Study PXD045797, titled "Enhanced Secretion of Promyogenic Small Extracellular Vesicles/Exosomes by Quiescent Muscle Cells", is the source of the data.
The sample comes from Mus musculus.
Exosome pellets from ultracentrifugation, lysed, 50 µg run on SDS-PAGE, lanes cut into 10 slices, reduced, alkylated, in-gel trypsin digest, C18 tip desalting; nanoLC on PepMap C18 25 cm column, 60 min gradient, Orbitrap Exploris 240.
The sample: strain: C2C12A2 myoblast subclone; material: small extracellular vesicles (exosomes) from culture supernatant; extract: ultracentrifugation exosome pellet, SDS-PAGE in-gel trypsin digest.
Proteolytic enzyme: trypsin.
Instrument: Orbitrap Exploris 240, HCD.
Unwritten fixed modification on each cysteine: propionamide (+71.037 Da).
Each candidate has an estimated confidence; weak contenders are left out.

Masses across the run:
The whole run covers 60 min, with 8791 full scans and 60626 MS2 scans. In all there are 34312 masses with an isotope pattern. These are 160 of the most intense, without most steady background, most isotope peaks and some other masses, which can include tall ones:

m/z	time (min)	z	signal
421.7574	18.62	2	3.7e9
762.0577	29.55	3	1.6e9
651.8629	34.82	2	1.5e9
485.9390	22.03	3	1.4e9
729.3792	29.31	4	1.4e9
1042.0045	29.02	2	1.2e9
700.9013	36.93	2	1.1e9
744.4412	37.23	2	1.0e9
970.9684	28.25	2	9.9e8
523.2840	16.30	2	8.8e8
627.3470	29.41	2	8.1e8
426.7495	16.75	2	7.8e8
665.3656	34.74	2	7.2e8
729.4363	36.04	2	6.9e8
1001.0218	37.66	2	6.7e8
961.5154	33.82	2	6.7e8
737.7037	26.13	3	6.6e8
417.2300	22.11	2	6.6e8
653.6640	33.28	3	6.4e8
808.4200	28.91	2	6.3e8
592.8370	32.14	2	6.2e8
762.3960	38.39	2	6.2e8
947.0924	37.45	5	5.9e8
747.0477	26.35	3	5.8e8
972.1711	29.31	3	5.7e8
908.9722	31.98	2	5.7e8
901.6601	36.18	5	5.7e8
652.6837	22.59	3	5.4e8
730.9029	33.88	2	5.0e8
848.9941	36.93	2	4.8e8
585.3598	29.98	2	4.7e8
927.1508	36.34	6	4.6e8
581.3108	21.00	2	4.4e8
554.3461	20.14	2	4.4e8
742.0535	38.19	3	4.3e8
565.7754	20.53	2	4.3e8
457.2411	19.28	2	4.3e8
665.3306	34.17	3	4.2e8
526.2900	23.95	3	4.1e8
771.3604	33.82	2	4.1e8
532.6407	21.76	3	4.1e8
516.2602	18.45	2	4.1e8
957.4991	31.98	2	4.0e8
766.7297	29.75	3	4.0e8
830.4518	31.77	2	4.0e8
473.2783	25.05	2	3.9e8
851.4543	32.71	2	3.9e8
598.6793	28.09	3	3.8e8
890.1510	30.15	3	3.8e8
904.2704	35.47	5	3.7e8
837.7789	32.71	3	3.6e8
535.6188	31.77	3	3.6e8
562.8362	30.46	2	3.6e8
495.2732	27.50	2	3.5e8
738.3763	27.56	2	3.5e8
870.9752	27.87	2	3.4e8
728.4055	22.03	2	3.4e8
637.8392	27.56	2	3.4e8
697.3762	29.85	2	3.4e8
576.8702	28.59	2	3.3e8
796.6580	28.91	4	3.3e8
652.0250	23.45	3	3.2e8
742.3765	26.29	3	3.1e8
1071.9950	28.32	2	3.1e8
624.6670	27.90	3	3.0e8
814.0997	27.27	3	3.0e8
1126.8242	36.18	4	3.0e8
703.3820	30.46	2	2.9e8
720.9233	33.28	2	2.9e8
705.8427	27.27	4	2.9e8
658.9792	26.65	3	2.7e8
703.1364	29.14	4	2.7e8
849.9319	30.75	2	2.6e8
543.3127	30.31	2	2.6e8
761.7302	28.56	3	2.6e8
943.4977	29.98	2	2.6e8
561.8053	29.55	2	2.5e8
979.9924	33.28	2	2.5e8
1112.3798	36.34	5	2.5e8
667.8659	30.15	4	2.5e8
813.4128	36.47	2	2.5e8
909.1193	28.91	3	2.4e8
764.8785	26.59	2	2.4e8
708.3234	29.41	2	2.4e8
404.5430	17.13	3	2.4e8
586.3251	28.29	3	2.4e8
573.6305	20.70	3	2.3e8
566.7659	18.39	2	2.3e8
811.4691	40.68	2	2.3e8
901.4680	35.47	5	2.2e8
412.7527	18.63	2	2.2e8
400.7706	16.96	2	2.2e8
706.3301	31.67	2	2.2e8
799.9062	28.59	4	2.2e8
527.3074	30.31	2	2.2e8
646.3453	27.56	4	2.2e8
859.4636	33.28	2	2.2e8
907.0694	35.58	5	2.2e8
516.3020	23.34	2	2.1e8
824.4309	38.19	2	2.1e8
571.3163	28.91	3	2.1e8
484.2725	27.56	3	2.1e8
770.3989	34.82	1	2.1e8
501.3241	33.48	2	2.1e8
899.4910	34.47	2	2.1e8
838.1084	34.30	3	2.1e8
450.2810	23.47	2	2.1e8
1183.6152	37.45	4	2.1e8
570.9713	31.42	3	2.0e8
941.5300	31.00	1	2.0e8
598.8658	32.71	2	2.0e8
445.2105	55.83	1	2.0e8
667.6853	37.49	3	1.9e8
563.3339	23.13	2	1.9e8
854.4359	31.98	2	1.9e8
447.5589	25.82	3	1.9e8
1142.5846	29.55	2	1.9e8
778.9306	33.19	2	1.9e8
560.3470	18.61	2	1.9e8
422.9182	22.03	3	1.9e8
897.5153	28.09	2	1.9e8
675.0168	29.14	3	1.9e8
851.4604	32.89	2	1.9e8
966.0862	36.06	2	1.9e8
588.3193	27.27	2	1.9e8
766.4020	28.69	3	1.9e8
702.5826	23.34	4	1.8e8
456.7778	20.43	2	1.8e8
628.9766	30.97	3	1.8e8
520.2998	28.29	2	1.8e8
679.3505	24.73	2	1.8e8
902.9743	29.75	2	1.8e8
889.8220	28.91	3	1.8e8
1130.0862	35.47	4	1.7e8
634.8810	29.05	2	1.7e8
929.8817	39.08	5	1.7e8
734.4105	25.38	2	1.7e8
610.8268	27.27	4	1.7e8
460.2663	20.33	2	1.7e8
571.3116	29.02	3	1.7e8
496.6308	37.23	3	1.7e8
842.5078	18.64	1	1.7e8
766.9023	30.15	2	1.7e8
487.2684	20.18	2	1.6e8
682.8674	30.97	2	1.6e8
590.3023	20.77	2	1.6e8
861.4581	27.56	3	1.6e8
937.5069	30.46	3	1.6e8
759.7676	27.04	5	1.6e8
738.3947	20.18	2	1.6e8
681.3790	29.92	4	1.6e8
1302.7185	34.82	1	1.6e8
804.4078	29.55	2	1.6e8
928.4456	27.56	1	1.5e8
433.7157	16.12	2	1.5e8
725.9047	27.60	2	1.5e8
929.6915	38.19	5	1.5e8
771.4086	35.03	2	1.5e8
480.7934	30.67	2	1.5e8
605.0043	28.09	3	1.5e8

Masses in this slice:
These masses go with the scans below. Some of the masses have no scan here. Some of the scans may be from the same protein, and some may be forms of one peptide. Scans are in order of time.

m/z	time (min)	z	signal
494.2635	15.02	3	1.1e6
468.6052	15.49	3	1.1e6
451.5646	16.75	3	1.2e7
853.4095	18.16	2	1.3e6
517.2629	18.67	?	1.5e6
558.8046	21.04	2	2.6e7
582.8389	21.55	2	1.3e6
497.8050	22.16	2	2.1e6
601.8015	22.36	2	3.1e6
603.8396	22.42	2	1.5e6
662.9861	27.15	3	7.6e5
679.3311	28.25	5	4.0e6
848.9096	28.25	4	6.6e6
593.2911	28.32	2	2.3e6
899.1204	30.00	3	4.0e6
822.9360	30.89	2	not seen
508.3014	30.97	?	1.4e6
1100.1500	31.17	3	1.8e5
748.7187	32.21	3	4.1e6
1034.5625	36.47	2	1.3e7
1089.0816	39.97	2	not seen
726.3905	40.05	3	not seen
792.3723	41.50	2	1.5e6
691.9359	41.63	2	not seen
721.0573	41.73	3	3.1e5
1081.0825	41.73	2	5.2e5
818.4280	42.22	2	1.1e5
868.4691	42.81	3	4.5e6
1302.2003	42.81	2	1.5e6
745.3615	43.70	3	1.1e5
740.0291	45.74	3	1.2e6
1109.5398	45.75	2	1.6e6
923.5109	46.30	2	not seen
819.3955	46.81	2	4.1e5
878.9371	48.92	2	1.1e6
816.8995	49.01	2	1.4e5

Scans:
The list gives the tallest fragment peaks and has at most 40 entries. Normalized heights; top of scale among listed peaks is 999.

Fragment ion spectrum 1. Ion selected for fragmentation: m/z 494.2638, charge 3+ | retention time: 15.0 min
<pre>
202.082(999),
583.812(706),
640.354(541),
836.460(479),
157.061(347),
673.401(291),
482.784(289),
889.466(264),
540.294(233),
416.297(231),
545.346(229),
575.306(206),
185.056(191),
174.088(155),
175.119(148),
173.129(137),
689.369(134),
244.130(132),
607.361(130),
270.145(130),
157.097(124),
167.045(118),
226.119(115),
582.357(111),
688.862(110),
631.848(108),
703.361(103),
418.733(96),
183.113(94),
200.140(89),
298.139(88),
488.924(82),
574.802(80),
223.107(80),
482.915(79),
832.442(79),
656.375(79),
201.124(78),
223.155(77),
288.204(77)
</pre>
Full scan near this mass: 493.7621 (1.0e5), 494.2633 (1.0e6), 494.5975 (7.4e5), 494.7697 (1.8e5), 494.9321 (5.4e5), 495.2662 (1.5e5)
Hits:
1. SNLSDKYQELRK (near certain)
Source protein: Vacuolar protein sorting-associated protein 37C (Vps37c, Q8R105)
Assignments: 416.30 (y3), 545.35 (y4), 673.40 (y5), 836.46 (y6), 418.73 (y6(2+)), 482.78 (y7(2+)), 540.29 (y8(2+)), 583.81 (y9(2+)), 640.35 (y10(2+)), 202.08 (b2), 200.14 (y3-17(2+)), 656.38 (y5-17), 574.80 (y9-18(2+)), 575.31 (y9-17(2+)), 631.85 (y10-17(2+)), 688.86 (y11-17(2+)), 185.06 (b2-17), 298.14 (b3-17), 174.09 (a2), 173.13 (internal LS-28), 183.11 (internal LS-18), 201.12 (internal LS), 244.13 (internal DK), 689.37 (y11-17(2+) 13C)

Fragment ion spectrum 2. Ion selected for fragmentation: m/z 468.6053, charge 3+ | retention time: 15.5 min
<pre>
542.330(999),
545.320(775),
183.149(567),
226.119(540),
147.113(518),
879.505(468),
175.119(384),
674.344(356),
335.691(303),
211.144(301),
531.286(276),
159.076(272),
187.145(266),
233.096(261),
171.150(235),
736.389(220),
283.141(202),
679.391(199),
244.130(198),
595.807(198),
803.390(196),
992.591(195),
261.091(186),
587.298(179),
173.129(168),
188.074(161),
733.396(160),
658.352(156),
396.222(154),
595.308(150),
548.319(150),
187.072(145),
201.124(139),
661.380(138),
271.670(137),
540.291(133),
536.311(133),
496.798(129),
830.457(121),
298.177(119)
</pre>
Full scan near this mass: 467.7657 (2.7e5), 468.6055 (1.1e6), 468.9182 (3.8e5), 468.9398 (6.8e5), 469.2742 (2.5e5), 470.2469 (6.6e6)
Hits:
1. ADKPLSIHPQGIK (near certain)
Assignments: 147.11 (y1), 542.33 (y5), 271.67 (y5(2+)), 679.39 (y6), 879.51 (y8), 992.59 (y9), 496.80 (y9(2+)), 545.32 (y10(2+)), 187.07 (b2), 536.31 (y10-18(2+)), 595.31 (b6-17), 159.08 (a2), 283.14 (internal PQG), 298.18 (internal PLS), 396.22 (internal PQGI), 548.32 (internal PLSIH)

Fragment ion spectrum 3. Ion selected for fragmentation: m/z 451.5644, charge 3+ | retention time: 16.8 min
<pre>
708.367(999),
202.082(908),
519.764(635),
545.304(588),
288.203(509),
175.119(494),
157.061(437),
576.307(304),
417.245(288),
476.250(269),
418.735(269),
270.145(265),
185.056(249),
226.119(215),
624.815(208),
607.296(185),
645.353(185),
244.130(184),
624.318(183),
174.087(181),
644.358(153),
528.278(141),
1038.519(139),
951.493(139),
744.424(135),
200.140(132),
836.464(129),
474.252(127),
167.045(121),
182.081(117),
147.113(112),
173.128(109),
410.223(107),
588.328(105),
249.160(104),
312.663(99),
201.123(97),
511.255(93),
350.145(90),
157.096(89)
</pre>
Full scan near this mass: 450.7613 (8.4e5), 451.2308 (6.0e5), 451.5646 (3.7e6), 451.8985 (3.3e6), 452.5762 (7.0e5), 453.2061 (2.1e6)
Relative to scan 1, this peptide measures about 128.10 Da lighter. The peaks in common include scan 1's b2. Shifted by that mass, divided by the ion's charge: that scan's y3 to 288.20 (y2 here), y4 to 417.25 (y3 here), y5 to 545.30 (y4 here), y6 to 708.37 (y5 here), y7(2+) to 418.74 (y6(2+) here).
Hits:
1. SNLSDKYQELR (near certain)
Source protein: Vacuolar protein sorting-associated protein 37C (Vps37c, Q8R105)
Assignments: 175.12 (y1), 288.20 (y2), 417.25 (y3), 545.30 (y4), 708.37 (y5), 836.46 (y6), 418.74 (y6(2+)), 951.49 (y7), 476.25 (y7(2+)), 1038.52 (y8), 519.76 (y8(2+)), 576.31 (y9(2+)), 202.08 (b2), 528.28 (y4-17), 410.22 (y6-17(2+)), 511.26 (y8-17(2+)), 624.32 (y10-18(2+)), 624.82 (y10-17(2+)), 185.06 (b2-17), 174.09 (a2), 173.13 (internal LS-28), 201.12 (internal LS), 244.13 (internal DK)

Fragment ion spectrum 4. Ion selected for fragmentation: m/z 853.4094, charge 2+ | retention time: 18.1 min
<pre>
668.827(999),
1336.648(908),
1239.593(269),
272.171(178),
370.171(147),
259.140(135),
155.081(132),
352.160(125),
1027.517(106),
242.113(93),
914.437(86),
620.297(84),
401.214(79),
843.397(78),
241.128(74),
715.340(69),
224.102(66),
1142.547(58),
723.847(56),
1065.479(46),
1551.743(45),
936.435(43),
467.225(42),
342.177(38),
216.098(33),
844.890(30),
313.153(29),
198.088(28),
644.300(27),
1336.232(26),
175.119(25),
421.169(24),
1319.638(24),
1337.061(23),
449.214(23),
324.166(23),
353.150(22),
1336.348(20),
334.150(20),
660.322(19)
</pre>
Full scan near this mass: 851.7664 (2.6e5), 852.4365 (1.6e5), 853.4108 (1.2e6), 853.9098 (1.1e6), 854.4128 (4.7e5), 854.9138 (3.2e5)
Hits:
1. GPSQPPDLAQAQDEPR (near certain)
Source protein: Transcriptional activator protein Pur-alpha (Pura, P42669)
Assignments: 175.12 (y1), 272.17 (y2), 401.21 (y3), 644.30 (y5), 715.34 (y6), 843.40 (y7), 914.44 (y8), 1027.52 (y9), 1142.55 (y10), 1239.59 (y11), 620.30 (y11(2+)), 1336.65 (y12), 668.83 (y12(2+)), 1551.74 (y14), 155.08 (b2), 242.11 (b3), 370.17 (b4), 467.23 (b5), 660.32 (y12-17(2+)), 723.85 (y13-18(2+)), 224.10 (b3-18), 352.16 (b4-18), 353.15 (b4-17), 449.21 (b5-18), 342.18 (a4), 844.89 (parent-17(2+)), 198.09 (internal SQ-18), 216.10 (internal SQ), 313.15 (internal PSQ)

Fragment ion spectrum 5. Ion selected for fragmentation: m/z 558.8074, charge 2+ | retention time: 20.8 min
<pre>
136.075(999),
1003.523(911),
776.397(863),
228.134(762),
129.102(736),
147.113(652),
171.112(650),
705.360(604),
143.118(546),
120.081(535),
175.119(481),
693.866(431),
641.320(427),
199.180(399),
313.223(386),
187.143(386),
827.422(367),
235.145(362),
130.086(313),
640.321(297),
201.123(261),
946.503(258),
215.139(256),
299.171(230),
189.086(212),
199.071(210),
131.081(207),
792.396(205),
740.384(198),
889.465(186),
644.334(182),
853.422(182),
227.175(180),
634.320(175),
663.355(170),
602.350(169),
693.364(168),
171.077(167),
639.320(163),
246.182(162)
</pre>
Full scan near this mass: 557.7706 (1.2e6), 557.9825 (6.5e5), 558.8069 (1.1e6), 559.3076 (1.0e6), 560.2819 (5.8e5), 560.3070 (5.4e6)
Hits:
1. IGGLAAQEVMK (near certain)
Source protein: Ubiquitin-like modifier-activating enzyme 1 (Uba1, Q02053)
Assignments: 147.11 (y1), 634.32 (y5), 705.36 (y6), 776.40 (y7), 946.50 (y9), 1003.52 (y10), 171.11 (b2), 228.13 (b3), 129.10 (y1-18), 130.09 (y1-17), 143.12 (a2), 299.17 (internal GGLA)

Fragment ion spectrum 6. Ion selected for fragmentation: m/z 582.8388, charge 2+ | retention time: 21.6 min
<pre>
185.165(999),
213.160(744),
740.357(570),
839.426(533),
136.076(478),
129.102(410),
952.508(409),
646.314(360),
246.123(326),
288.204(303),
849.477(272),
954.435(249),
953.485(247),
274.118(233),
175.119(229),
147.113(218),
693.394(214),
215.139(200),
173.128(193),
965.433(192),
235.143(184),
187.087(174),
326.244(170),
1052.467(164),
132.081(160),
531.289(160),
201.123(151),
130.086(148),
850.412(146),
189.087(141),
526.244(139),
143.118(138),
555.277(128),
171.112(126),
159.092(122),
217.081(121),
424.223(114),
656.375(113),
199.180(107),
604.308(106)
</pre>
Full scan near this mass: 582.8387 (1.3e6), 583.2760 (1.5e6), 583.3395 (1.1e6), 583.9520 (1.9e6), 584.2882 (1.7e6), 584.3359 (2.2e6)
Hits:
1. VLLVGQYSTGK (very likely)
Source protein: EH domain-containing protein 1 (Ehd1, Q9WVK4) (or a close relative)
Assignments: 147.11 (y1), 555.28 (y5), 740.36 (y7), 839.43 (y8), 952.51 (y9), 213.16 (b2), 326.24 (b3), 129.10 (y1-18), 130.09 (y1-17), 185.17 (a2), 189.09 (internal ST), 136.08 (immonium Y)

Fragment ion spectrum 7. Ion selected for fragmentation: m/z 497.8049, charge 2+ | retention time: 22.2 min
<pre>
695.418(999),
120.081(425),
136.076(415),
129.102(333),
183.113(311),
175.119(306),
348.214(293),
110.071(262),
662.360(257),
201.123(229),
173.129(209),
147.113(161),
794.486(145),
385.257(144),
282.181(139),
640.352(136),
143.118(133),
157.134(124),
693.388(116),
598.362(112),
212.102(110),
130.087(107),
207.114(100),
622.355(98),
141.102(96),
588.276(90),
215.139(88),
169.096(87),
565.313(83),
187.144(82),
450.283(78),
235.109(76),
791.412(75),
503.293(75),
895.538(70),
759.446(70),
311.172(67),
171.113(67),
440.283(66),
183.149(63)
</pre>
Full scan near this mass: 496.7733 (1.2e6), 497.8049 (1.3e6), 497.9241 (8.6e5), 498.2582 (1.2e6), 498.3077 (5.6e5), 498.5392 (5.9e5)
Hits:
1. VTVPNVPIR (near certain)
Source protein: Adiponectin (Adipoq, Q60994)
Assignments: 175.12 (y1), 385.26 (y3), 598.36 (y5), 695.42 (y6), 348.21 (y6(2+)), 794.49 (y7), 895.54 (y8), 201.12 (b2), 183.11 (b2-18), 282.18 (b3-18), 173.13 (a2), 212.10 (internal PN), 311.17 (internal VPN)

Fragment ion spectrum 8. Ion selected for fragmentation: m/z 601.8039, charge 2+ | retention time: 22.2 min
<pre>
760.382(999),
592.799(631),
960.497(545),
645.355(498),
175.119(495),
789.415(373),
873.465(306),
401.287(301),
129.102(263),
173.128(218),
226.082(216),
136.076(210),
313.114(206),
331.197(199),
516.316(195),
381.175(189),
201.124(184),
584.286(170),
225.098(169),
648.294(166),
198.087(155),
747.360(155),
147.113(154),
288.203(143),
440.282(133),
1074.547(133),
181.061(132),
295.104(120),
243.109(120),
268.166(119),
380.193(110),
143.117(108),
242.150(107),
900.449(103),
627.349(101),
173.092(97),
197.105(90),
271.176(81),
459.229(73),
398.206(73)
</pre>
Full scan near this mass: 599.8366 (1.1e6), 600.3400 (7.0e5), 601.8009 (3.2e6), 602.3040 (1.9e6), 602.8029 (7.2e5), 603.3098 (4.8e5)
Hits:
1. QNSLDEDLIR (near certain)
Source protein: Ubiquitin-like modifier-activating enzyme 1 (Uba1, Q02053)
Assignments: 175.12 (y1), 288.20 (y2), 401.29 (y3), 516.32 (y4), 645.36 (y5), 760.38 (y6), 873.47 (y7), 960.50 (y8), 1074.55 (y9), 243.11 (b2), 271.18 (y2-17), 627.35 (y5-18), 225.10 (b2-18), 226.08 (b2-17), 313.11 (b3-17), 592.80 (parent-18(2+)), 173.13 (internal SL-28), 201.12 (internal SL)

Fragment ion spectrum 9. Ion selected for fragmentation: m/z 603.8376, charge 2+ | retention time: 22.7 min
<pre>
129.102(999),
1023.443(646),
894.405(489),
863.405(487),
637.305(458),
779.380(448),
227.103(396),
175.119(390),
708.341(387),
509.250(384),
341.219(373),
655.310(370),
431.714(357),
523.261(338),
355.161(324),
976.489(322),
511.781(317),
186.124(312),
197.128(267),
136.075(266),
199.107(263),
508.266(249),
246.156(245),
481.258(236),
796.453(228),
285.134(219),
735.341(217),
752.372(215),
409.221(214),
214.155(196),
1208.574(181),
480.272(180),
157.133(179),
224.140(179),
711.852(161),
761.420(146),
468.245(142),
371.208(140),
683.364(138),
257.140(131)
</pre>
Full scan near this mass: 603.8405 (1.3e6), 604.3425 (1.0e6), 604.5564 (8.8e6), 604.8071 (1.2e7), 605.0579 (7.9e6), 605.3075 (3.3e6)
Hits:
1. ALPELAGDVPPK (very likely)
Source protein: Vacuolar protein sorting-associated protein 37C (Vps37c, Q8R105)
Assignments: 341.22 (y3), 683.36 (y7), 796.45 (y8), 511.78 (y10(2+)), 129.10 (y1-18), 157.13 (a2)
Probable co-eluting peptide: QLFHPEQLITGKEDAANNYAR (4+, m/z 604.56): 175.12 (y1), 246.16 (y2), 409.22 (y3), 523.26 (y4), 637.31 (y5), 708.34 (y6), 752.37 (b6), 779.38 (y7), 894.41 (y8), 1023.44 (y9)

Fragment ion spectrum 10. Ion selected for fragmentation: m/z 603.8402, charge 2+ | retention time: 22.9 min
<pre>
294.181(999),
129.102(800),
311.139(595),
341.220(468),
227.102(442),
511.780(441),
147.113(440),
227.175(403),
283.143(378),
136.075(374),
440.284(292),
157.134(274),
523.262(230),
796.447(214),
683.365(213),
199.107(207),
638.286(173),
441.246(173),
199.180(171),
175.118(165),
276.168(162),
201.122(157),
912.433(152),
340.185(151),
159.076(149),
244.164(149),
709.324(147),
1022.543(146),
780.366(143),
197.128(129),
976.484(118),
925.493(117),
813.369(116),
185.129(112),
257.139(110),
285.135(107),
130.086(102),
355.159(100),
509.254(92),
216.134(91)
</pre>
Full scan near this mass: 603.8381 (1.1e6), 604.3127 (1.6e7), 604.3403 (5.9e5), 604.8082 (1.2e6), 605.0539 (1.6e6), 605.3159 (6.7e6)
Same precursor as scan 9 and at about the same time. Recurring here: that scan's y3, y7, y8 and y10(2+).
Hits:
1. ALPELAGDVPPK (near certain)
Source protein: Vacuolar protein sorting-associated protein 37C (Vps37c, Q8R105)
Assignments: 147.11 (y1), 244.16 (y2), 341.22 (y3), 440.28 (y4), 683.37 (y7), 796.45 (y8), 925.49 (y9), 1022.54 (y10), 511.78 (y10(2+)), 185.13 (b2), 129.10 (y1-18), 130.09 (y1-17), 157.13 (a2), 294.18 (internal VPP), 340.19 (internal LPE)

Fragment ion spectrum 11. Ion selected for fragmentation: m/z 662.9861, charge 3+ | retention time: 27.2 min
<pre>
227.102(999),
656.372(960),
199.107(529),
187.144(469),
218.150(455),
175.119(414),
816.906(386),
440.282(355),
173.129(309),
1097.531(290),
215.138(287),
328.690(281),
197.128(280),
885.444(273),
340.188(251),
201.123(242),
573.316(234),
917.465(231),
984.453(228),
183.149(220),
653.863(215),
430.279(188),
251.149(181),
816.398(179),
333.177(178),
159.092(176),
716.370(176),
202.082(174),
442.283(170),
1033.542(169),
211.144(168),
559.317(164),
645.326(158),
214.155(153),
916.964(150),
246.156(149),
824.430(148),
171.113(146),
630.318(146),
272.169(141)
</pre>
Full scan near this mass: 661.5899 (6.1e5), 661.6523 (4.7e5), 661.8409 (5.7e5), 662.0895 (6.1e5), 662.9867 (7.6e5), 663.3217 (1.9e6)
Hits:
1. TLQELEEMQNDPEAIAR (very likely)
Source protein: Vacuolar protein sorting-associated protein 37C (Vps37c, Q8R105)
Assignments: 175.12 (y1), 246.16 (y2), 430.28 (y4), 559.32 (y5), 656.37 (y6), 328.69 (y6(2+)), 885.44 (y8), 215.14 (b2), 197.13 (b2-18), 187.14 (a2)

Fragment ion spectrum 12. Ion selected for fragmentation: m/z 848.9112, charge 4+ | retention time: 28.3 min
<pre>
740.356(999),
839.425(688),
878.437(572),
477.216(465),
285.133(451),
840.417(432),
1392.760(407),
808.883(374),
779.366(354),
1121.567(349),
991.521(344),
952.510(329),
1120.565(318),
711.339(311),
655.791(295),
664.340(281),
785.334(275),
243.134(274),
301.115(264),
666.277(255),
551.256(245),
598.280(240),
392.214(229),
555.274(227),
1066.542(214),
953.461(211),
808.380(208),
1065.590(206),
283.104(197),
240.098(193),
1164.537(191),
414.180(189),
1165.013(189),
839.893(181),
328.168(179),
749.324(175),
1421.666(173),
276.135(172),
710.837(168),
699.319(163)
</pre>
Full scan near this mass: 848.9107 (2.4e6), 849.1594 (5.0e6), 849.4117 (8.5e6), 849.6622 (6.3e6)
Compared with scan 6, the neutral mass is about 2227.95 Da heavier. Recurring here: that scan's y5, y7, y8 and y9.
Hits:
1. FHEFHSPALEDADFDNKPMVLLVGQYSTGK (very likely)
Source protein: EH domain-containing protein 1 (Ehd1, Q9WVK4) (or a close relative)
Assignments: 392.21 (y4), 555.27 (y5), 740.36 (y7), 839.43 (y8), 952.51 (y9), 1065.59 (y10), 1392.76 (y13), 285.13 (b2), 414.18 (b3), 785.33 (b6), 477.22 (b8(2+)), 598.28 (b10(2+)), 655.79 (b11(2+)), 1164.54 (b20(2+)), 243.13 (internal LE), 328.17 (internal PMV)

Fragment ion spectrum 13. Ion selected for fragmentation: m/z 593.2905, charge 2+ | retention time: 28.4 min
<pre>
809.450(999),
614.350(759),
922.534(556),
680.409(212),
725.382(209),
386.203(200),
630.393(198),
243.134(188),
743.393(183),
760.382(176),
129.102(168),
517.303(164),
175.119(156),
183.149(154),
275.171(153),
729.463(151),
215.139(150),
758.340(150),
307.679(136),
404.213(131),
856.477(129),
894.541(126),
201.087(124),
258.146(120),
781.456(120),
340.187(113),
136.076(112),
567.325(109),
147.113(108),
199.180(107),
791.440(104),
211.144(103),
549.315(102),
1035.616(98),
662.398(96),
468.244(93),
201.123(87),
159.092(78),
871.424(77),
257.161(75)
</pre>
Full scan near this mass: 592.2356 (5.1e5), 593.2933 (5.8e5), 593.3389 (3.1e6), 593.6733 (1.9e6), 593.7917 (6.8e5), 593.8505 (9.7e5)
Hits:
1. (-17.03)-QNSLDEDLIR (toss-up)
Source protein: Ubiquitin-like modifier-activating enzyme 1 (Uba1, Q02053), if the peptide is right
Assignments: 175.12 (y1), 760.38 (y6)
Probable co-eluting peptide: EIRPALELLEPIEQK (3+, m/z 593.34): 147.11 (y1), 243.13 (b2), 275.17 (y2), 404.21 (y3), 567.33 (b5), 614.35 (y5), 680.41 (b6), 743.39 (y6), 809.45 (b7), 856.48 (y7), 922.53 (b8), 1035.62 (b9)

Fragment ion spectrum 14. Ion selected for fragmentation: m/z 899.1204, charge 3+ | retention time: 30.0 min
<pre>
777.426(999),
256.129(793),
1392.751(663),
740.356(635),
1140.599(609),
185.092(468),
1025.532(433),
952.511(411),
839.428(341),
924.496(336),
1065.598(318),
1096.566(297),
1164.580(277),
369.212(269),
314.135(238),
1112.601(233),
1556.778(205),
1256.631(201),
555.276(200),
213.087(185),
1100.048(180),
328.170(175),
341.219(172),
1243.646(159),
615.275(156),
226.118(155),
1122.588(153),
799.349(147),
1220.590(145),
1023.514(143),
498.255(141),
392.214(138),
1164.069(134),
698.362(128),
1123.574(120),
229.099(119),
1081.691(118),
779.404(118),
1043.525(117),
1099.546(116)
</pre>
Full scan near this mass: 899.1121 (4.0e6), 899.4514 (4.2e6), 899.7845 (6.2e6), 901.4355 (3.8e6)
Against scan 12, this peptide measures about 697.28 Da lighter. The peaks in common include that scan's y4, y5, y7, y8, y9, y10 and y13.
Hits:
1. SPALEDADFDNKPMVLLVGQYSTGK (very likely)
Source protein: EH domain-containing protein 1 (Ehd1, Q9WVK4) (or a close relative)
Assignments: 392.21 (y4), 555.28 (y5), 740.36 (y7), 839.43 (y8), 952.51 (y9), 1065.60 (y10), 1392.75 (y13), 1099.55 (y20(2+)), 1164.07 (y21(2+)), 185.09 (b2), 256.13 (b3), 369.21 (b4), 498.26 (b5), 799.35 (b8), 341.22 (a4), 229.10 (internal PM), 328.17 (internal PMV), 1100.05 (y20(2+) 13C), 1164.58 (y21(2+) 13C)

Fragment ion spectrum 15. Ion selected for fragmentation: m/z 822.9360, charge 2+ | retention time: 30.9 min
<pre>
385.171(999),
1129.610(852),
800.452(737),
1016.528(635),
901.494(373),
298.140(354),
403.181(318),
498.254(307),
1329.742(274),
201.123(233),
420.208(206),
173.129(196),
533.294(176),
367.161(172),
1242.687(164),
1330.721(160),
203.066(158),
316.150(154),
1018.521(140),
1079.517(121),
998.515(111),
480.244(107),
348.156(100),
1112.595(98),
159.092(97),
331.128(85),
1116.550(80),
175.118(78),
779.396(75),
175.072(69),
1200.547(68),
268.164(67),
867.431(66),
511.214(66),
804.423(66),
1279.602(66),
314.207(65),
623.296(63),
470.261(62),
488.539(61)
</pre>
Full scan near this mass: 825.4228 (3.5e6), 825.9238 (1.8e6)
Hits:
1. DSISIIDTPGILSGEK (near certain)
Source protein: EH domain-containing protein 1 (Ehd1, Q9WVK4)
Assignments: 420.21 (y4), 533.29 (y5), 800.45 (y8), 901.49 (y9), 1016.53 (y10), 1129.61 (y11), 1242.69 (y12), 203.07 (b2), 316.15 (b3), 403.18 (b4), 1112.60 (b11), 998.52 (y10-18), 298.14 (b3-18), 385.17 (b4-18), 498.25 (b5-18), 175.07 (a2), 173.13 (internal SI-28), 201.12 (internal SI), 268.16 (internal PGI), 314.21 (internal ISI)

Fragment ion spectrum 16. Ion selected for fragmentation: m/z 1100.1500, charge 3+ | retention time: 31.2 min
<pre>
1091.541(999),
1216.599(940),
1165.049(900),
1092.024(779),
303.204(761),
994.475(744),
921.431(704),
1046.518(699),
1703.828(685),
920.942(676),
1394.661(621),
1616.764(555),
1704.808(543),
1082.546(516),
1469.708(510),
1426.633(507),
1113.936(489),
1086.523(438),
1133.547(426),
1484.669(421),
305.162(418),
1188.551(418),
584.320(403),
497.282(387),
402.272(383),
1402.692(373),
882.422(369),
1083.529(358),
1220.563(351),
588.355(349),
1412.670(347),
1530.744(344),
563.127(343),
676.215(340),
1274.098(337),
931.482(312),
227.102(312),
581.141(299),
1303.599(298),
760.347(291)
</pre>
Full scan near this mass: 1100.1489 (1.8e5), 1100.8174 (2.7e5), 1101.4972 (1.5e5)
Hits:
1. GGAFDGTM(+15.99)NGPFGHGYGEGAGEGIDDVEWVVGK (very likely)
Source protein: EH domain-containing protein 1 (Ehd1, Q9WVK4)
Assignments: 303.20 (y3), 402.27 (y4), 588.36 (y5), 931.48 (y8), 1046.52 (y9), 1402.69 (y13), 1530.74 (y15)

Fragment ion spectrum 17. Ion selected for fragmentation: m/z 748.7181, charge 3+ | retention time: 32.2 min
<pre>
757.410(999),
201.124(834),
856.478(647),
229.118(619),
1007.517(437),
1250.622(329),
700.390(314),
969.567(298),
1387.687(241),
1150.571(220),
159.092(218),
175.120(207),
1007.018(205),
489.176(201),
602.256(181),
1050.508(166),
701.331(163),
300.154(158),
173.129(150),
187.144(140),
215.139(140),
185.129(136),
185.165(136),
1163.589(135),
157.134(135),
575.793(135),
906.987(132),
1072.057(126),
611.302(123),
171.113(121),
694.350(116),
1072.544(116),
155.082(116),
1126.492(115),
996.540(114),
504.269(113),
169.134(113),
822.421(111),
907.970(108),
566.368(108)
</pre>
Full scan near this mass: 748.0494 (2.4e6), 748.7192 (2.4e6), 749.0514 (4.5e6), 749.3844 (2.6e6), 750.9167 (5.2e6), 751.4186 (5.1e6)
Hits:
1. GGCEAIVDTGTSLLVGPVEEVK (very likely)
Source protein: Cathepsin D (Ctsd, P18242)
Assignments: 504.27 (y4), 700.39 (y6), 757.41 (y7), 856.48 (y8), 969.57 (y9), 489.18 (b5), 602.26 (b6), 701.33 (b7)

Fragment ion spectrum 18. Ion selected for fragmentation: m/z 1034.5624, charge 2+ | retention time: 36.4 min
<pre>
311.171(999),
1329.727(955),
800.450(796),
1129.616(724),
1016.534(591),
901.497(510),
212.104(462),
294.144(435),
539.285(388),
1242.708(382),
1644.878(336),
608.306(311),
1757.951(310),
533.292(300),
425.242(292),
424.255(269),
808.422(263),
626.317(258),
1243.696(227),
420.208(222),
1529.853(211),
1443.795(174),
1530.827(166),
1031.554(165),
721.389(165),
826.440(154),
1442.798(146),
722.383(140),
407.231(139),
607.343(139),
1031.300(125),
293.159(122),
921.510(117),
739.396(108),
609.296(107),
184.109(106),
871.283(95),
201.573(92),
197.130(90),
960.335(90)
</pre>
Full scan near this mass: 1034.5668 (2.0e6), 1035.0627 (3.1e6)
Compared with scan 15, the neutral mass is about 423.25 Da heavier. Shared peaks include that scan's y4, y5, y8, y9, y10, y11 and y12. Moved by the same mass: that scan's b2 to 626.32 (b6 here), b3 to 739.40 (b7 here), b4 to 826.44 (b8 here).
Hits:
1. NPVLDSISIIDTPGILSGEK (near certain)
Source protein: EH domain-containing protein 1 (Ehd1, Q9WVK4)
Assignments: 420.21 (y4), 533.29 (y5), 800.45 (y8), 901.50 (y9), 1016.53 (y10), 1129.62 (y11), 1242.71 (y12), 1329.73 (y13), 1442.80 (y14), 1529.85 (y15), 1644.88 (y16), 1757.95 (y17), 212.10 (b2), 311.17 (b3), 424.26 (b4), 539.29 (b5), 626.32 (b6), 739.40 (b7), 826.44 (b8), 293.16 (b3-18), 294.14 (b3-17), 407.23 (b4-17), 608.31 (b6-18), 609.30 (b6-17), 721.39 (b7-18), 722.38 (b7-17), 808.42 (b8-18), 921.51 (b9-18), 184.11 (a2), 197.13 (internal PV), 425.24 (internal PVLD), 1443.80 (y14 13C)

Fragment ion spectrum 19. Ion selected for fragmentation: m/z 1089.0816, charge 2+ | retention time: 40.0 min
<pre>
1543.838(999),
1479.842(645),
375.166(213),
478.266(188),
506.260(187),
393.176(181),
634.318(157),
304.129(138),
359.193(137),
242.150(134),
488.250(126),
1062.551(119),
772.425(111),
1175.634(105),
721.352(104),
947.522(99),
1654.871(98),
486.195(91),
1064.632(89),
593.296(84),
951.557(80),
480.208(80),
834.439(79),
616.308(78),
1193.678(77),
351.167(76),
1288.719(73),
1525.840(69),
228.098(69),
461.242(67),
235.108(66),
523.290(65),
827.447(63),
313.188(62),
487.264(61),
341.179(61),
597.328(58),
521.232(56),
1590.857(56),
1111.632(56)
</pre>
Hits:
1. FSSALQPGTLLDLLQIEGM(+15.99)K (near certain)
Source protein: Vacuolar protein sorting-associated protein 37C (Vps37c, Q8R105)
Assignments: 351.17 (y3), 480.21 (y4), 593.30 (y5), 721.35 (y6), 834.44 (y7), 947.52 (y8), 1062.55 (y9), 1175.63 (y10), 1288.72 (y11), 1543.84 (y14), 772.43 (y14(2+)), 235.11 (b2), 393.18 (b4), 506.26 (b5), 634.32 (b6), 1111.63 (y10-64), 1479.84 (y14-64), 1525.84 (y14-18), 1654.87 (y15-17), 827.45 (y15-18(2+)), 304.13 (b3-18), 375.17 (b4-18), 488.25 (b5-18), 616.31 (b6-18), 478.27 (a5), 242.15 (internal LQ), 313.19 (internal ALQ), 359.19 (internal SSAL), 597.33 (internal PGTLLD)

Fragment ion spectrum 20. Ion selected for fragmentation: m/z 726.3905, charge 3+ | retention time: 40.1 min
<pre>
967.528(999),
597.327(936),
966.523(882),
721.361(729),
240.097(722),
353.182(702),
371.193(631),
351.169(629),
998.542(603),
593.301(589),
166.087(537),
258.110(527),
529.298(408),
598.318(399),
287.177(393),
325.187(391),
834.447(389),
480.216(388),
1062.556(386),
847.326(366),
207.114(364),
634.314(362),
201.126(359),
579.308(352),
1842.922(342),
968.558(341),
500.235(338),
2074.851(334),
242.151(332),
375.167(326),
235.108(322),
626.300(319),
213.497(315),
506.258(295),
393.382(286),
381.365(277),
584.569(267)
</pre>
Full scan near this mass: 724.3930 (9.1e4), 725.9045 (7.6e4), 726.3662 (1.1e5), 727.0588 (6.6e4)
The same neutral mass as scan 19, at another charge and at about the same time. The peaks in common include scan 19's b5, b6, y3, y4, y5, y6, y7 and y9.
Hits:
1. FSSALQPGTLLDLLQIEGM(+15.99)K (very likely)
Source protein: Vacuolar protein sorting-associated protein 37C (Vps37c, Q8R105)
Assignments: 351.17 (y3), 480.22 (y4), 593.30 (y5), 721.36 (y6), 834.45 (y7), 1062.56 (y9), 235.11 (b2), 506.26 (b5), 634.31 (b6), 529.30 (y5-64), 579.31 (y10-18(2+)), 375.17 (b4-18), 207.11 (a2), 353.18 (internal QIE-18), 371.19 (internal QIE), 597.33 (internal PGTLLD)

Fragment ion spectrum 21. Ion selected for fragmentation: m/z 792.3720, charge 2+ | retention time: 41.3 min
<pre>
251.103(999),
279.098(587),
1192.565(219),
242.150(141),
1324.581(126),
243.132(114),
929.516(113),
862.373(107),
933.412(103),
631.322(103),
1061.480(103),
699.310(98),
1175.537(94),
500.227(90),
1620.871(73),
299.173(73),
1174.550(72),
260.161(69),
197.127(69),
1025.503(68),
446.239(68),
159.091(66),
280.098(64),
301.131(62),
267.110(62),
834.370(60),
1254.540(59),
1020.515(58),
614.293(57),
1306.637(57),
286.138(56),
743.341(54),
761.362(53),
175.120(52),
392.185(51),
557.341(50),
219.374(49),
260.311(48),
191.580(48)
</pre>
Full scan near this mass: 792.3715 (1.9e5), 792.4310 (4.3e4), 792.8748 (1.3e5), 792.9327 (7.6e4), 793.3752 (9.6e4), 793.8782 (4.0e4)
Hits:
1. DYLGDFIEHYAQL (very likely)
Source protein: Transcriptional activator protein Pur-alpha (Pura, P42669)
Assignments: 260.16 (y2), 631.32 (y5), 1020.52 (y8), 1192.57 (y10), 279.10 (b2), 392.19 (b3), 1324.58 (b11), 242.15 (y2-18), 243.13 (y2-17), 614.29 (y5-17), 743.34 (y6-17), 1174.55 (y10-18), 1175.54 (y10-17), 251.10 (a2), 267.11 (internal EH), 286.14 (internal LGD), 301.13 (internal HY), 500.23 (internal HYAQ)

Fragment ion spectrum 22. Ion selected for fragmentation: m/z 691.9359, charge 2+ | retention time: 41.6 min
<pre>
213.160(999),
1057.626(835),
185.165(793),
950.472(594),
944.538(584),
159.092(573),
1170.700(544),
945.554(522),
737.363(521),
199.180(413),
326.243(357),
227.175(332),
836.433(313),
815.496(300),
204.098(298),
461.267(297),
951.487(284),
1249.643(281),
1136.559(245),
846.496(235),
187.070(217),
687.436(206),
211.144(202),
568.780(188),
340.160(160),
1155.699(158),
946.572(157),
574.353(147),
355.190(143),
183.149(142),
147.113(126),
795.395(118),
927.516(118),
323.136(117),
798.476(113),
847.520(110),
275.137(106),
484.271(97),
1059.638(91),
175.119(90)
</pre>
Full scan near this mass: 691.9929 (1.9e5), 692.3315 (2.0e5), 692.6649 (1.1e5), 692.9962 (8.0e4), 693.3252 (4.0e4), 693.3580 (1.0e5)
Hits:
1. VLILEQLLNSIK (near certain)
Source protein: HEAT repeat-containing protein 5A (Heatr5a, Q5PRF0)
Assignments: 147.11 (y1), 461.27 (y4), 574.35 (y5), 687.44 (y6), 815.50 (y7), 944.54 (y8), 1057.63 (y9), 1170.70 (y10), 213.16 (b2), 326.24 (b3), 798.48 (y7-17), 927.52 (y8-17), 185.17 (a2), 199.18 (internal LI-28), 227.18 (internal LI), 484.27 (internal ILEQ)

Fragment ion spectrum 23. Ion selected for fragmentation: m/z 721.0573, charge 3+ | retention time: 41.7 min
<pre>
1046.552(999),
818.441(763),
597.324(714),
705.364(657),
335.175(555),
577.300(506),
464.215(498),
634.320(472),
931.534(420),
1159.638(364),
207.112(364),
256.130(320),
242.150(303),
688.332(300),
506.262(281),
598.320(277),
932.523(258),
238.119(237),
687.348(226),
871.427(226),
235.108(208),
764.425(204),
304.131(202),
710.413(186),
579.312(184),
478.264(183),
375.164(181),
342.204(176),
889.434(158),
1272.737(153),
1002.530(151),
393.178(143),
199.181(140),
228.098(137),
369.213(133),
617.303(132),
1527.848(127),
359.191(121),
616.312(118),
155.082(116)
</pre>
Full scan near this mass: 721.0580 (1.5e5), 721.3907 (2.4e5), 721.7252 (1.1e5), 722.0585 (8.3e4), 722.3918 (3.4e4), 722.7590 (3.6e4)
Relative to scan 19, this peptide measures about 16.00 Da lighter. Shared peaks include that scan's b2, b4, b5 and b6. Moved by the same mass: scan 19's y3 to 335.18, y4 to 464.22, y5 to 577.30, y6 to 705.36, y7 to 818.44.
Hits:
1. FSSALQPGTLLDLLQIEGMK (near certain)
Source protein: Vacuolar protein sorting-associated protein 37C (Vps37c, Q8R105)
Assignments: 335.18 (y3), 464.22 (y4), 577.30 (y5), 705.36 (y6), 818.44 (y7), 931.53 (y8), 1046.55 (y9), 1159.64 (y10), 1272.74 (y11), 1527.85 (y14), 764.43 (y14(2+)), 235.11 (b2), 393.18 (b4), 506.26 (b5), 634.32 (b6), 889.43 (b9), 1002.53 (b10), 687.35 (y6-18), 688.33 (y6-17), 304.13 (b3-18), 375.16 (b4-18), 616.31 (b6-18), 871.43 (b9-18), 207.11 (a2), 478.26 (a5), 155.08 (internal PG), 238.12 (internal PGT-18), 242.15 (internal LQ), 256.13 (internal PGT), 342.20 (internal LLD), 359.19 (internal SSAL), 369.21 (internal PGTL), 597.32 (internal PGTLLD)

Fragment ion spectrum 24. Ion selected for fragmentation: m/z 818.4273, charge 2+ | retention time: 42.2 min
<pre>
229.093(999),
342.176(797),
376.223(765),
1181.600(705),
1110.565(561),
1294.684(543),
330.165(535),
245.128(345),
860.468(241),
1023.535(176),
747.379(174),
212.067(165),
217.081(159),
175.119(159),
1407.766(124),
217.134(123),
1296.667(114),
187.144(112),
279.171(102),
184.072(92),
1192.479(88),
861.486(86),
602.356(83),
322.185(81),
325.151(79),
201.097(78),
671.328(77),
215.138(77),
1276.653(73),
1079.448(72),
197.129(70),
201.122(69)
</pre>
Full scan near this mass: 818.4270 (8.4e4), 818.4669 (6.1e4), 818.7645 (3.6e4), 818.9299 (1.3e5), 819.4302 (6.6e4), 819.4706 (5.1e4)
Hits:
1. NNLLASYIYYVFR (near certain)
Source protein: Dedicator of cytokinesis protein 7 (Dock7, Q8R1A4)
Assignments: 175.12 (y1), 322.19 (y2), 747.38 (y5), 860.47 (y6), 1023.54 (y7), 1110.57 (y8), 1181.60 (y9), 1294.68 (y10), 1407.77 (y11), 229.09 (b2), 342.18 (b3), 212.07 (b2-17), 325.15 (b3-17), 1296.67 (b11-18), 201.10 (a2)

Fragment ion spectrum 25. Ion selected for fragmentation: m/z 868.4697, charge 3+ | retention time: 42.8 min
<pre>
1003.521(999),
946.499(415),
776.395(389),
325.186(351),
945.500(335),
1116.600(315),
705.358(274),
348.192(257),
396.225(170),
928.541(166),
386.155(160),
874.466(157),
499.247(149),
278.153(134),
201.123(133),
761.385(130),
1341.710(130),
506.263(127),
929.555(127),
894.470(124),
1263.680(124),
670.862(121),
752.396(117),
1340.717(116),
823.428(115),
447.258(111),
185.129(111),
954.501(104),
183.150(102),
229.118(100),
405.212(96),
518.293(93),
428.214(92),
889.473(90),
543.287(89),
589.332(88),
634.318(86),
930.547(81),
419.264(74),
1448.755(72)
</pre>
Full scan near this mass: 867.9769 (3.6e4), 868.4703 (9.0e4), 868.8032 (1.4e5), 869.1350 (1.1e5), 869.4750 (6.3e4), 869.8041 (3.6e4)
Against scan 5, the neutral mass is about 1486.79 Da heavier. Recurring here: that scan's y5, y6, y7, y9 and y10.
Hits:
1. LAYVAAGDLAPINAFIGGLAAQEVMK (near certain)
Source protein: Ubiquitin-like modifier-activating enzyme 1 (Uba1, Q02053)
Assignments: 278.15 (y2), 506.26 (y4), 634.32 (y5), 705.36 (y6), 776.40 (y7), 889.47 (y8), 946.50 (y9), 1003.52 (y10), 1116.60 (y11), 1263.68 (y12), 1448.76 (y14), 185.13 (b2), 348.19 (b3), 447.26 (b4), 518.29 (b5), 589.33 (b6), 761.39 (b8), 874.47 (b9), 945.50 (b10), 1340.72 (b14), 419.26 (a4), 201.12 (internal DL-28), 229.12 (internal DL), 325.19 (internal PIN), 396.23 (internal APIN), 405.21 (internal AYVA), 428.21 (internal AQEV), 543.29 (internal PINAF), 1341.71 (b14 13C)

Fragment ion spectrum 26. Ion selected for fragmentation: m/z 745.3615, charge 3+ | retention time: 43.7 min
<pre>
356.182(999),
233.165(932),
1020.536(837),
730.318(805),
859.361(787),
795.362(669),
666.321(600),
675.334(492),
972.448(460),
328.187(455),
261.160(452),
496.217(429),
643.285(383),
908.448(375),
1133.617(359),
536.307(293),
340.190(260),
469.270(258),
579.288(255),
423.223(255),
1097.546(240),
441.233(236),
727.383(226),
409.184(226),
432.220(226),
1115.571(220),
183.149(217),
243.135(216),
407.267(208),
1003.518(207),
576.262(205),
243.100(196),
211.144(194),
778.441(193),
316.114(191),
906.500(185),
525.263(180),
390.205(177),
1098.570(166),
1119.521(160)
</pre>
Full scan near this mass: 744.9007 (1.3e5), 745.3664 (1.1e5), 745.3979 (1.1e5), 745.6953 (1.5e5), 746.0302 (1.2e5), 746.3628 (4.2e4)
Hits:
1. FLEGEVPLETFLESFSSM(+15.99)R (near certain)
Source protein: Vacuolar protein sorting-associated protein 37C (Vps37c, Q8R105)
Assignments: 409.18 (y3), 496.22 (y4), 643.29 (y5), 730.32 (y6), 859.36 (y7), 972.45 (y8), 1119.52 (y9), 261.16 (b2), 390.21 (b3), 576.26 (b5), 675.33 (b6), 1115.57 (b10), 432.22 (y4-64), 579.29 (y5-64), 666.32 (y6-64), 795.36 (y7-64), 908.45 (y8-64), 1097.55 (b10-18), 233.17 (a2), 183.15 (internal PL-28), 211.14 (internal PL), 243.14 (internal LE), 316.11 (internal EGE), 441.23 (internal PLET)

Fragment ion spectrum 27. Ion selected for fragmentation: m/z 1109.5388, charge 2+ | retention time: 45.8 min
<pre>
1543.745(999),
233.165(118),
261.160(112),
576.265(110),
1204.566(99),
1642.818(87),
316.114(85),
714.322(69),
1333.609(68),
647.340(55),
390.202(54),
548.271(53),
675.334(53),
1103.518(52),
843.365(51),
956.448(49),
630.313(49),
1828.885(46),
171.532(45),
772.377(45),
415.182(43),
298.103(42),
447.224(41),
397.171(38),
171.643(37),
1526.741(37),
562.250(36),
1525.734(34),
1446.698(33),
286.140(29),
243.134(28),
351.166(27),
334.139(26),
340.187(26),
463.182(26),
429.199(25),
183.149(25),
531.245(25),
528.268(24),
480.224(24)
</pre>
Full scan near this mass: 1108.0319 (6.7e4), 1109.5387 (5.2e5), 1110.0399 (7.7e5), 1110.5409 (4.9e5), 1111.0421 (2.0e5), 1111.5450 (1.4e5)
Relative to scan 26, the neutral mass is about 16.00 Da lighter. Shared peaks include that scan's b2, b3, b5 and b6. Moved by the same mass: scan 26's y4 to 480.22, y6 to 714.32, y7 to 843.37, y8 to 956.45, y9 to 1103.52.
Hits:
1. FLEGEVPLETFLESFSSMR (near certain)
Source protein: Vacuolar protein sorting-associated protein 37C (Vps37c, Q8R105)
Assignments: 480.22 (y4), 714.32 (y6), 843.37 (y7), 956.45 (y8), 1103.52 (y9), 1204.57 (y10), 1333.61 (y11), 1446.70 (y12), 1543.75 (y13), 1642.82 (y14), 1828.89 (y16), 261.16 (b2), 390.20 (b3), 447.22 (b4), 576.27 (b5), 675.33 (b6), 1525.73 (y13-18), 233.17 (a2), 548.27 (a5), 647.34 (a6), 243.13 (internal LE), 286.14 (internal GEV), 298.10 (internal EGE-18), 316.11 (internal EGE), 340.19 (internal PLE), 415.18 (internal EGEV), 429.20 (internal LEGE), 1526.74 (y13-18 13C)

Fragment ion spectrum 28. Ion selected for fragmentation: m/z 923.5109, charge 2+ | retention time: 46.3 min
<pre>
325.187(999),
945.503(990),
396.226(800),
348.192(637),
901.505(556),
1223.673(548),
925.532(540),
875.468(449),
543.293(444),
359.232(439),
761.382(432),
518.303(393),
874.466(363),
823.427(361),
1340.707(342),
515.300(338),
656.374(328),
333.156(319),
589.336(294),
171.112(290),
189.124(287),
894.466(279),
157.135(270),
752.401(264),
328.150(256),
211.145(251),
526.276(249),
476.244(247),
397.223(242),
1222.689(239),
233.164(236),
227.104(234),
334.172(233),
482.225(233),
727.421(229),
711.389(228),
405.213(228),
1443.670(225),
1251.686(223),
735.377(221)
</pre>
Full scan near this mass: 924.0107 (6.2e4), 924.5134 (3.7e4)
Compared with scan 25, the neutral mass is about 757.38 Da lighter. Recurring here: that scan's b3, b5, b6, b8, b9, b10 and b14. Shifted by that mass: scan 25's y9 to 189.12 (y2 here).
Hits:
1. LAYVAAGDLAPINAFIGGL (near certain)
Source protein: Ubiquitin-like modifier-activating enzyme 1 (Uba1, Q02053)
Assignments: 189.12 (y2), 359.23 (y4), 901.51 (y9), 348.19 (b3), 518.30 (b5), 589.34 (b6), 761.38 (b8), 874.47 (b9), 945.50 (b10), 1340.71 (b14), 171.11 (y2-18), 1251.69 (b13-18), 157.14 (a2), 325.19 (internal PIN), 333.16 (internal NAF), 396.23 (internal APIN), 405.21 (internal AYVA), 543.29 (internal PINAF), 656.37 (internal PINAFI)

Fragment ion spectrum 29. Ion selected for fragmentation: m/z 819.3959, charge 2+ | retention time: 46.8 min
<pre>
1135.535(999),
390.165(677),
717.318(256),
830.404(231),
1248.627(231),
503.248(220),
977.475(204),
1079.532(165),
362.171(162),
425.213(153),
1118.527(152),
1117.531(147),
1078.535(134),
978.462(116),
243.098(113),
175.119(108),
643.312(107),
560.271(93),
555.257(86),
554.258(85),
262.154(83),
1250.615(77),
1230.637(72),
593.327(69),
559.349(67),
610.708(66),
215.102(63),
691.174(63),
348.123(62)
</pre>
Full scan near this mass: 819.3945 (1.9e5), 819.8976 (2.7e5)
Hits:
1. (+27.99)-DVFLGTFLYEYSR (very likely)
Assignments: 175.12 (y1), 262.15 (y2), 425.21 (y3), 554.26 (y4), 717.32 (y5), 830.40 (y6), 977.48 (y7), 1078.54 (y8), 1135.54 (y9), 1248.63 (y10), 243.10 (b2), 390.17 (b3), 503.25 (b4), 560.27 (b5), 1117.53 (y9-18), 1118.53 (y9-17), 643.31 (b6-18), 215.10 (a2), 362.17 (a3), 1079.53 (y8 13C)

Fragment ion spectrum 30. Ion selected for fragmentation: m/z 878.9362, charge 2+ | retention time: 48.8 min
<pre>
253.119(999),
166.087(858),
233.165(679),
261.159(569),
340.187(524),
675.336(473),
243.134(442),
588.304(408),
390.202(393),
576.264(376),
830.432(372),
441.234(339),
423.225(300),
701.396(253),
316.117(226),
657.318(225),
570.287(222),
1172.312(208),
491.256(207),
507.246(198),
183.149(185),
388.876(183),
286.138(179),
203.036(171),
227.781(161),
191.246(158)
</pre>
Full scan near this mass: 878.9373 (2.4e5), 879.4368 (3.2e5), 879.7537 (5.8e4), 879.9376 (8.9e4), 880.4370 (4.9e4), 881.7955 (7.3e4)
Against scan 27, this peptide measures about 461.21 Da lighter. Recurring here: that scan's b2, b3, b5 and b6. Moved by the same mass: scan 27's y6 to 253.12 (y2 here).
Hits:
1. FLEGEVPLETFLESF (very likely)
Source protein: Vacuolar protein sorting-associated protein 37C (Vps37c, Q8R105)
Assignments: 166.09 (y1), 253.12 (y2), 261.16 (b2), 390.20 (b3), 576.26 (b5), 675.34 (b6), 657.32 (b6-18), 233.17 (a2), 243.13 (internal LE), 286.14 (internal GEV), 340.19 (internal PLE), 441.23 (internal PLET), 588.30 (internal PLETF)

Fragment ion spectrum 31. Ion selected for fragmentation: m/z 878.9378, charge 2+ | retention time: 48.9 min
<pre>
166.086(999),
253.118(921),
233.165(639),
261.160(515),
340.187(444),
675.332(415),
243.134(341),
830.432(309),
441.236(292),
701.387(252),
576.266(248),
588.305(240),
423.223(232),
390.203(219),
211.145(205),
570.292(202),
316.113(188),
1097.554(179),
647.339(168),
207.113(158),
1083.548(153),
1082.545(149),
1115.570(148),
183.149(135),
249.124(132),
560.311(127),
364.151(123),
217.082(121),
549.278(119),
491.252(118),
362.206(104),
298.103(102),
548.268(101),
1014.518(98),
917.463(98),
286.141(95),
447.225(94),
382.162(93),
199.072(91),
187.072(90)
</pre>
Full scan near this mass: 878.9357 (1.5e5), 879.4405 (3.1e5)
Same precursor as scan 30 and at about the same time. Shared peaks include scan 30's b2, b3, b5, b6, y1 and y2.
Hits:
1. FLEGEVPLETFLESF (near certain)
Source protein: Vacuolar protein sorting-associated protein 37C (Vps37c, Q8R105)
Assignments: 166.09 (y1), 253.12 (y2), 382.16 (y3), 1082.55 (y9), 261.16 (b2), 390.20 (b3), 447.23 (b4), 576.27 (b5), 675.33 (b6), 1014.52 (b9), 1115.57 (b10), 364.15 (y3-18), 1097.55 (b10-18), 233.17 (a2), 362.21 (a3), 647.34 (a6), 183.15 (internal PL-28), 187.07 (internal EG), 199.07 (internal ES-18), 211.15 (internal PL), 217.08 (internal ES), 243.13 (internal LE), 249.12 (internal TF), 286.14 (internal GEV), 298.10 (internal EGE-18), 316.11 (internal EGE), 340.19 (internal PLE), 441.24 (internal PLET), 491.25 (internal LETF), 588.31 (internal PLETF), 701.39 (internal PLETFL), 1083.55 (y9 13C)

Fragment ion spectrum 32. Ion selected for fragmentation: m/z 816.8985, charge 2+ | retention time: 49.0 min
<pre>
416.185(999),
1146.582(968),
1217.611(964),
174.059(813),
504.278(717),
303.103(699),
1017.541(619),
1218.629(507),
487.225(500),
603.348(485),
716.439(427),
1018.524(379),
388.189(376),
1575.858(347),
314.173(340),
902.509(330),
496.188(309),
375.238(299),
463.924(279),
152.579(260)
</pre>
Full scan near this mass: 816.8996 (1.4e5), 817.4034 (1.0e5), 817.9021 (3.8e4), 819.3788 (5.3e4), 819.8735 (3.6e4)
Hits:
1. (+42.01)-MELAEDWLVESLR (near certain)
Source protein: Integrator complex assembly factor WDR73 (Wdr73, Q9CWR1)
Assignments: 375.24 (y3), 504.28 (y4), 603.35 (y5), 716.44 (y6), 902.51 (y7), 1017.54 (y8), 1146.58 (y9), 1217.61 (y10), 174.06 (b1), 303.10 (b2), 416.19 (b3), 487.23 (b4), 388.19 (a3), 314.17 (internal ELA)

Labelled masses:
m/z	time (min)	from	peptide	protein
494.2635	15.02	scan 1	SNLSDKYQELRK	Vps37c
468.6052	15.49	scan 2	ADKPLSIHPQGIK	-
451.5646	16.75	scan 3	SNLSDKYQELR	Vps37c
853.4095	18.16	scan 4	GPSQPPDLAQAQDEPR	Pura
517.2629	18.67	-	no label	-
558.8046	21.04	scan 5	IGGLAAQEVMK	Uba1
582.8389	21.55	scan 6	VLLVGQYSTGK	Ehd1 (or a close relative)
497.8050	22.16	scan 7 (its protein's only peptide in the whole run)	VTVPNVPIR	Adipoq (rests on one peptide)
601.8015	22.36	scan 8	QNSLDEDLIR	Uba1
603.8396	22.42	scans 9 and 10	ALPELAGDVPPK	Vps37c
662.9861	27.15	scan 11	TLQELEEMQNDPEAIAR	Vps37c
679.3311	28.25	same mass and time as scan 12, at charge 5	FHEFHSPALEDADFDNKPMVLLVGQYSTGK	Ehd1 (or a close relative)
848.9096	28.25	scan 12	FHEFHSPALEDADFDNKPMVLLVGQYSTGK	Ehd1 (or a close relative)
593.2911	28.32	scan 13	(-17.03)-QNSLDEDLIR (uncertain)	Uba1, if the peptide is right
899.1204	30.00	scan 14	SPALEDADFDNKPMVLLVGQYSTGK	Ehd1 (or a close relative)
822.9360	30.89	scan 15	DSISIIDTPGILSGEK	Ehd1
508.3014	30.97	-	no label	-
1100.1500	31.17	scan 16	GGAFDGTM(+15.99)NGPFGHGYGEGAGEGIDDVEWVVGK	Ehd1
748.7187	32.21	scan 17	GGCEAIVDTGTSLLVGPVEEVK	Ctsd
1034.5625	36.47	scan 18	NPVLDSISIIDTPGILSGEK	Ehd1
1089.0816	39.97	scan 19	FSSALQPGTLLDLLQIEGM(+15.99)K	Vps37c
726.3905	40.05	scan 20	FSSALQPGTLLDLLQIEGM(+15.99)K	Vps37c
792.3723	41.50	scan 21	DYLGDFIEHYAQL	Pura
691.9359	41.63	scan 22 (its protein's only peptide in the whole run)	VLILEQLLNSIK	Heatr5a (rests on one peptide)
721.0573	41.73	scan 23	FSSALQPGTLLDLLQIEGMK	Vps37c
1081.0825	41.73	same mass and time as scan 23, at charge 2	FSSALQPGTLLDLLQIEGMK	Vps37c
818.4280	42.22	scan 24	NNLLASYIYYVFR	Dock7
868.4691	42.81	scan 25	LAYVAAGDLAPINAFIGGLAAQEVMK	Uba1
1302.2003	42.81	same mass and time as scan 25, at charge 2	LAYVAAGDLAPINAFIGGLAAQEVMK	Uba1
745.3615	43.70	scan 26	FLEGEVPLETFLESFSSM(+15.99)R	Vps37c
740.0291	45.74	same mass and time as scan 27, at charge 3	FLEGEVPLETFLESFSSMR	Vps37c
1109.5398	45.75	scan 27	FLEGEVPLETFLESFSSMR	Vps37c
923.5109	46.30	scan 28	LAYVAAGDLAPINAFIGGL	Uba1
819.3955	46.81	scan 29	(+27.99)-DVFLGTFLYEYSR	-
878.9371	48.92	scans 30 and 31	FLEGEVPLETFLESF	Vps37c
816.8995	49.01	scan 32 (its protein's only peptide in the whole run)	(+42.01)-MELAEDWLVESLR	Wdr73 (rests on one peptide)

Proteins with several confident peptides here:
- Scans 1, 3, 9, 10, 11, 19, 20, 23, 26, 27, 30 and 31: 7 peptides of Vacuolar protein sorting-associated protein 37C (Vps37c, Q8R105). These scans cover residues 8-24, 65-76, 91-110, 122-140 and 162-173 of its 352 residues.
- Scans 4 and 21: 2 peptides of Transcriptional activator protein Pur-alpha (Pura, P42669). These scans cover residues 111-139 of its 321 residues.
- Scans 5, 8, 25 and 28: 4 peptides of Ubiquitin-like modifier-activating enzyme 1 (Uba1, Q02053). These scans cover residues 375-384 and 386-411 of its 1058 residues. Scan 13 may belong here too.
- Scans 6, 12, 14, 15, 16 and 18: 6 peptides of EH domain-containing protein 1 (Ehd1, Q9WVK4). These scans cover residues 42-71, 143-162 and 411-443 of its 534 residues. 3 of the peptides could also come from a close relative.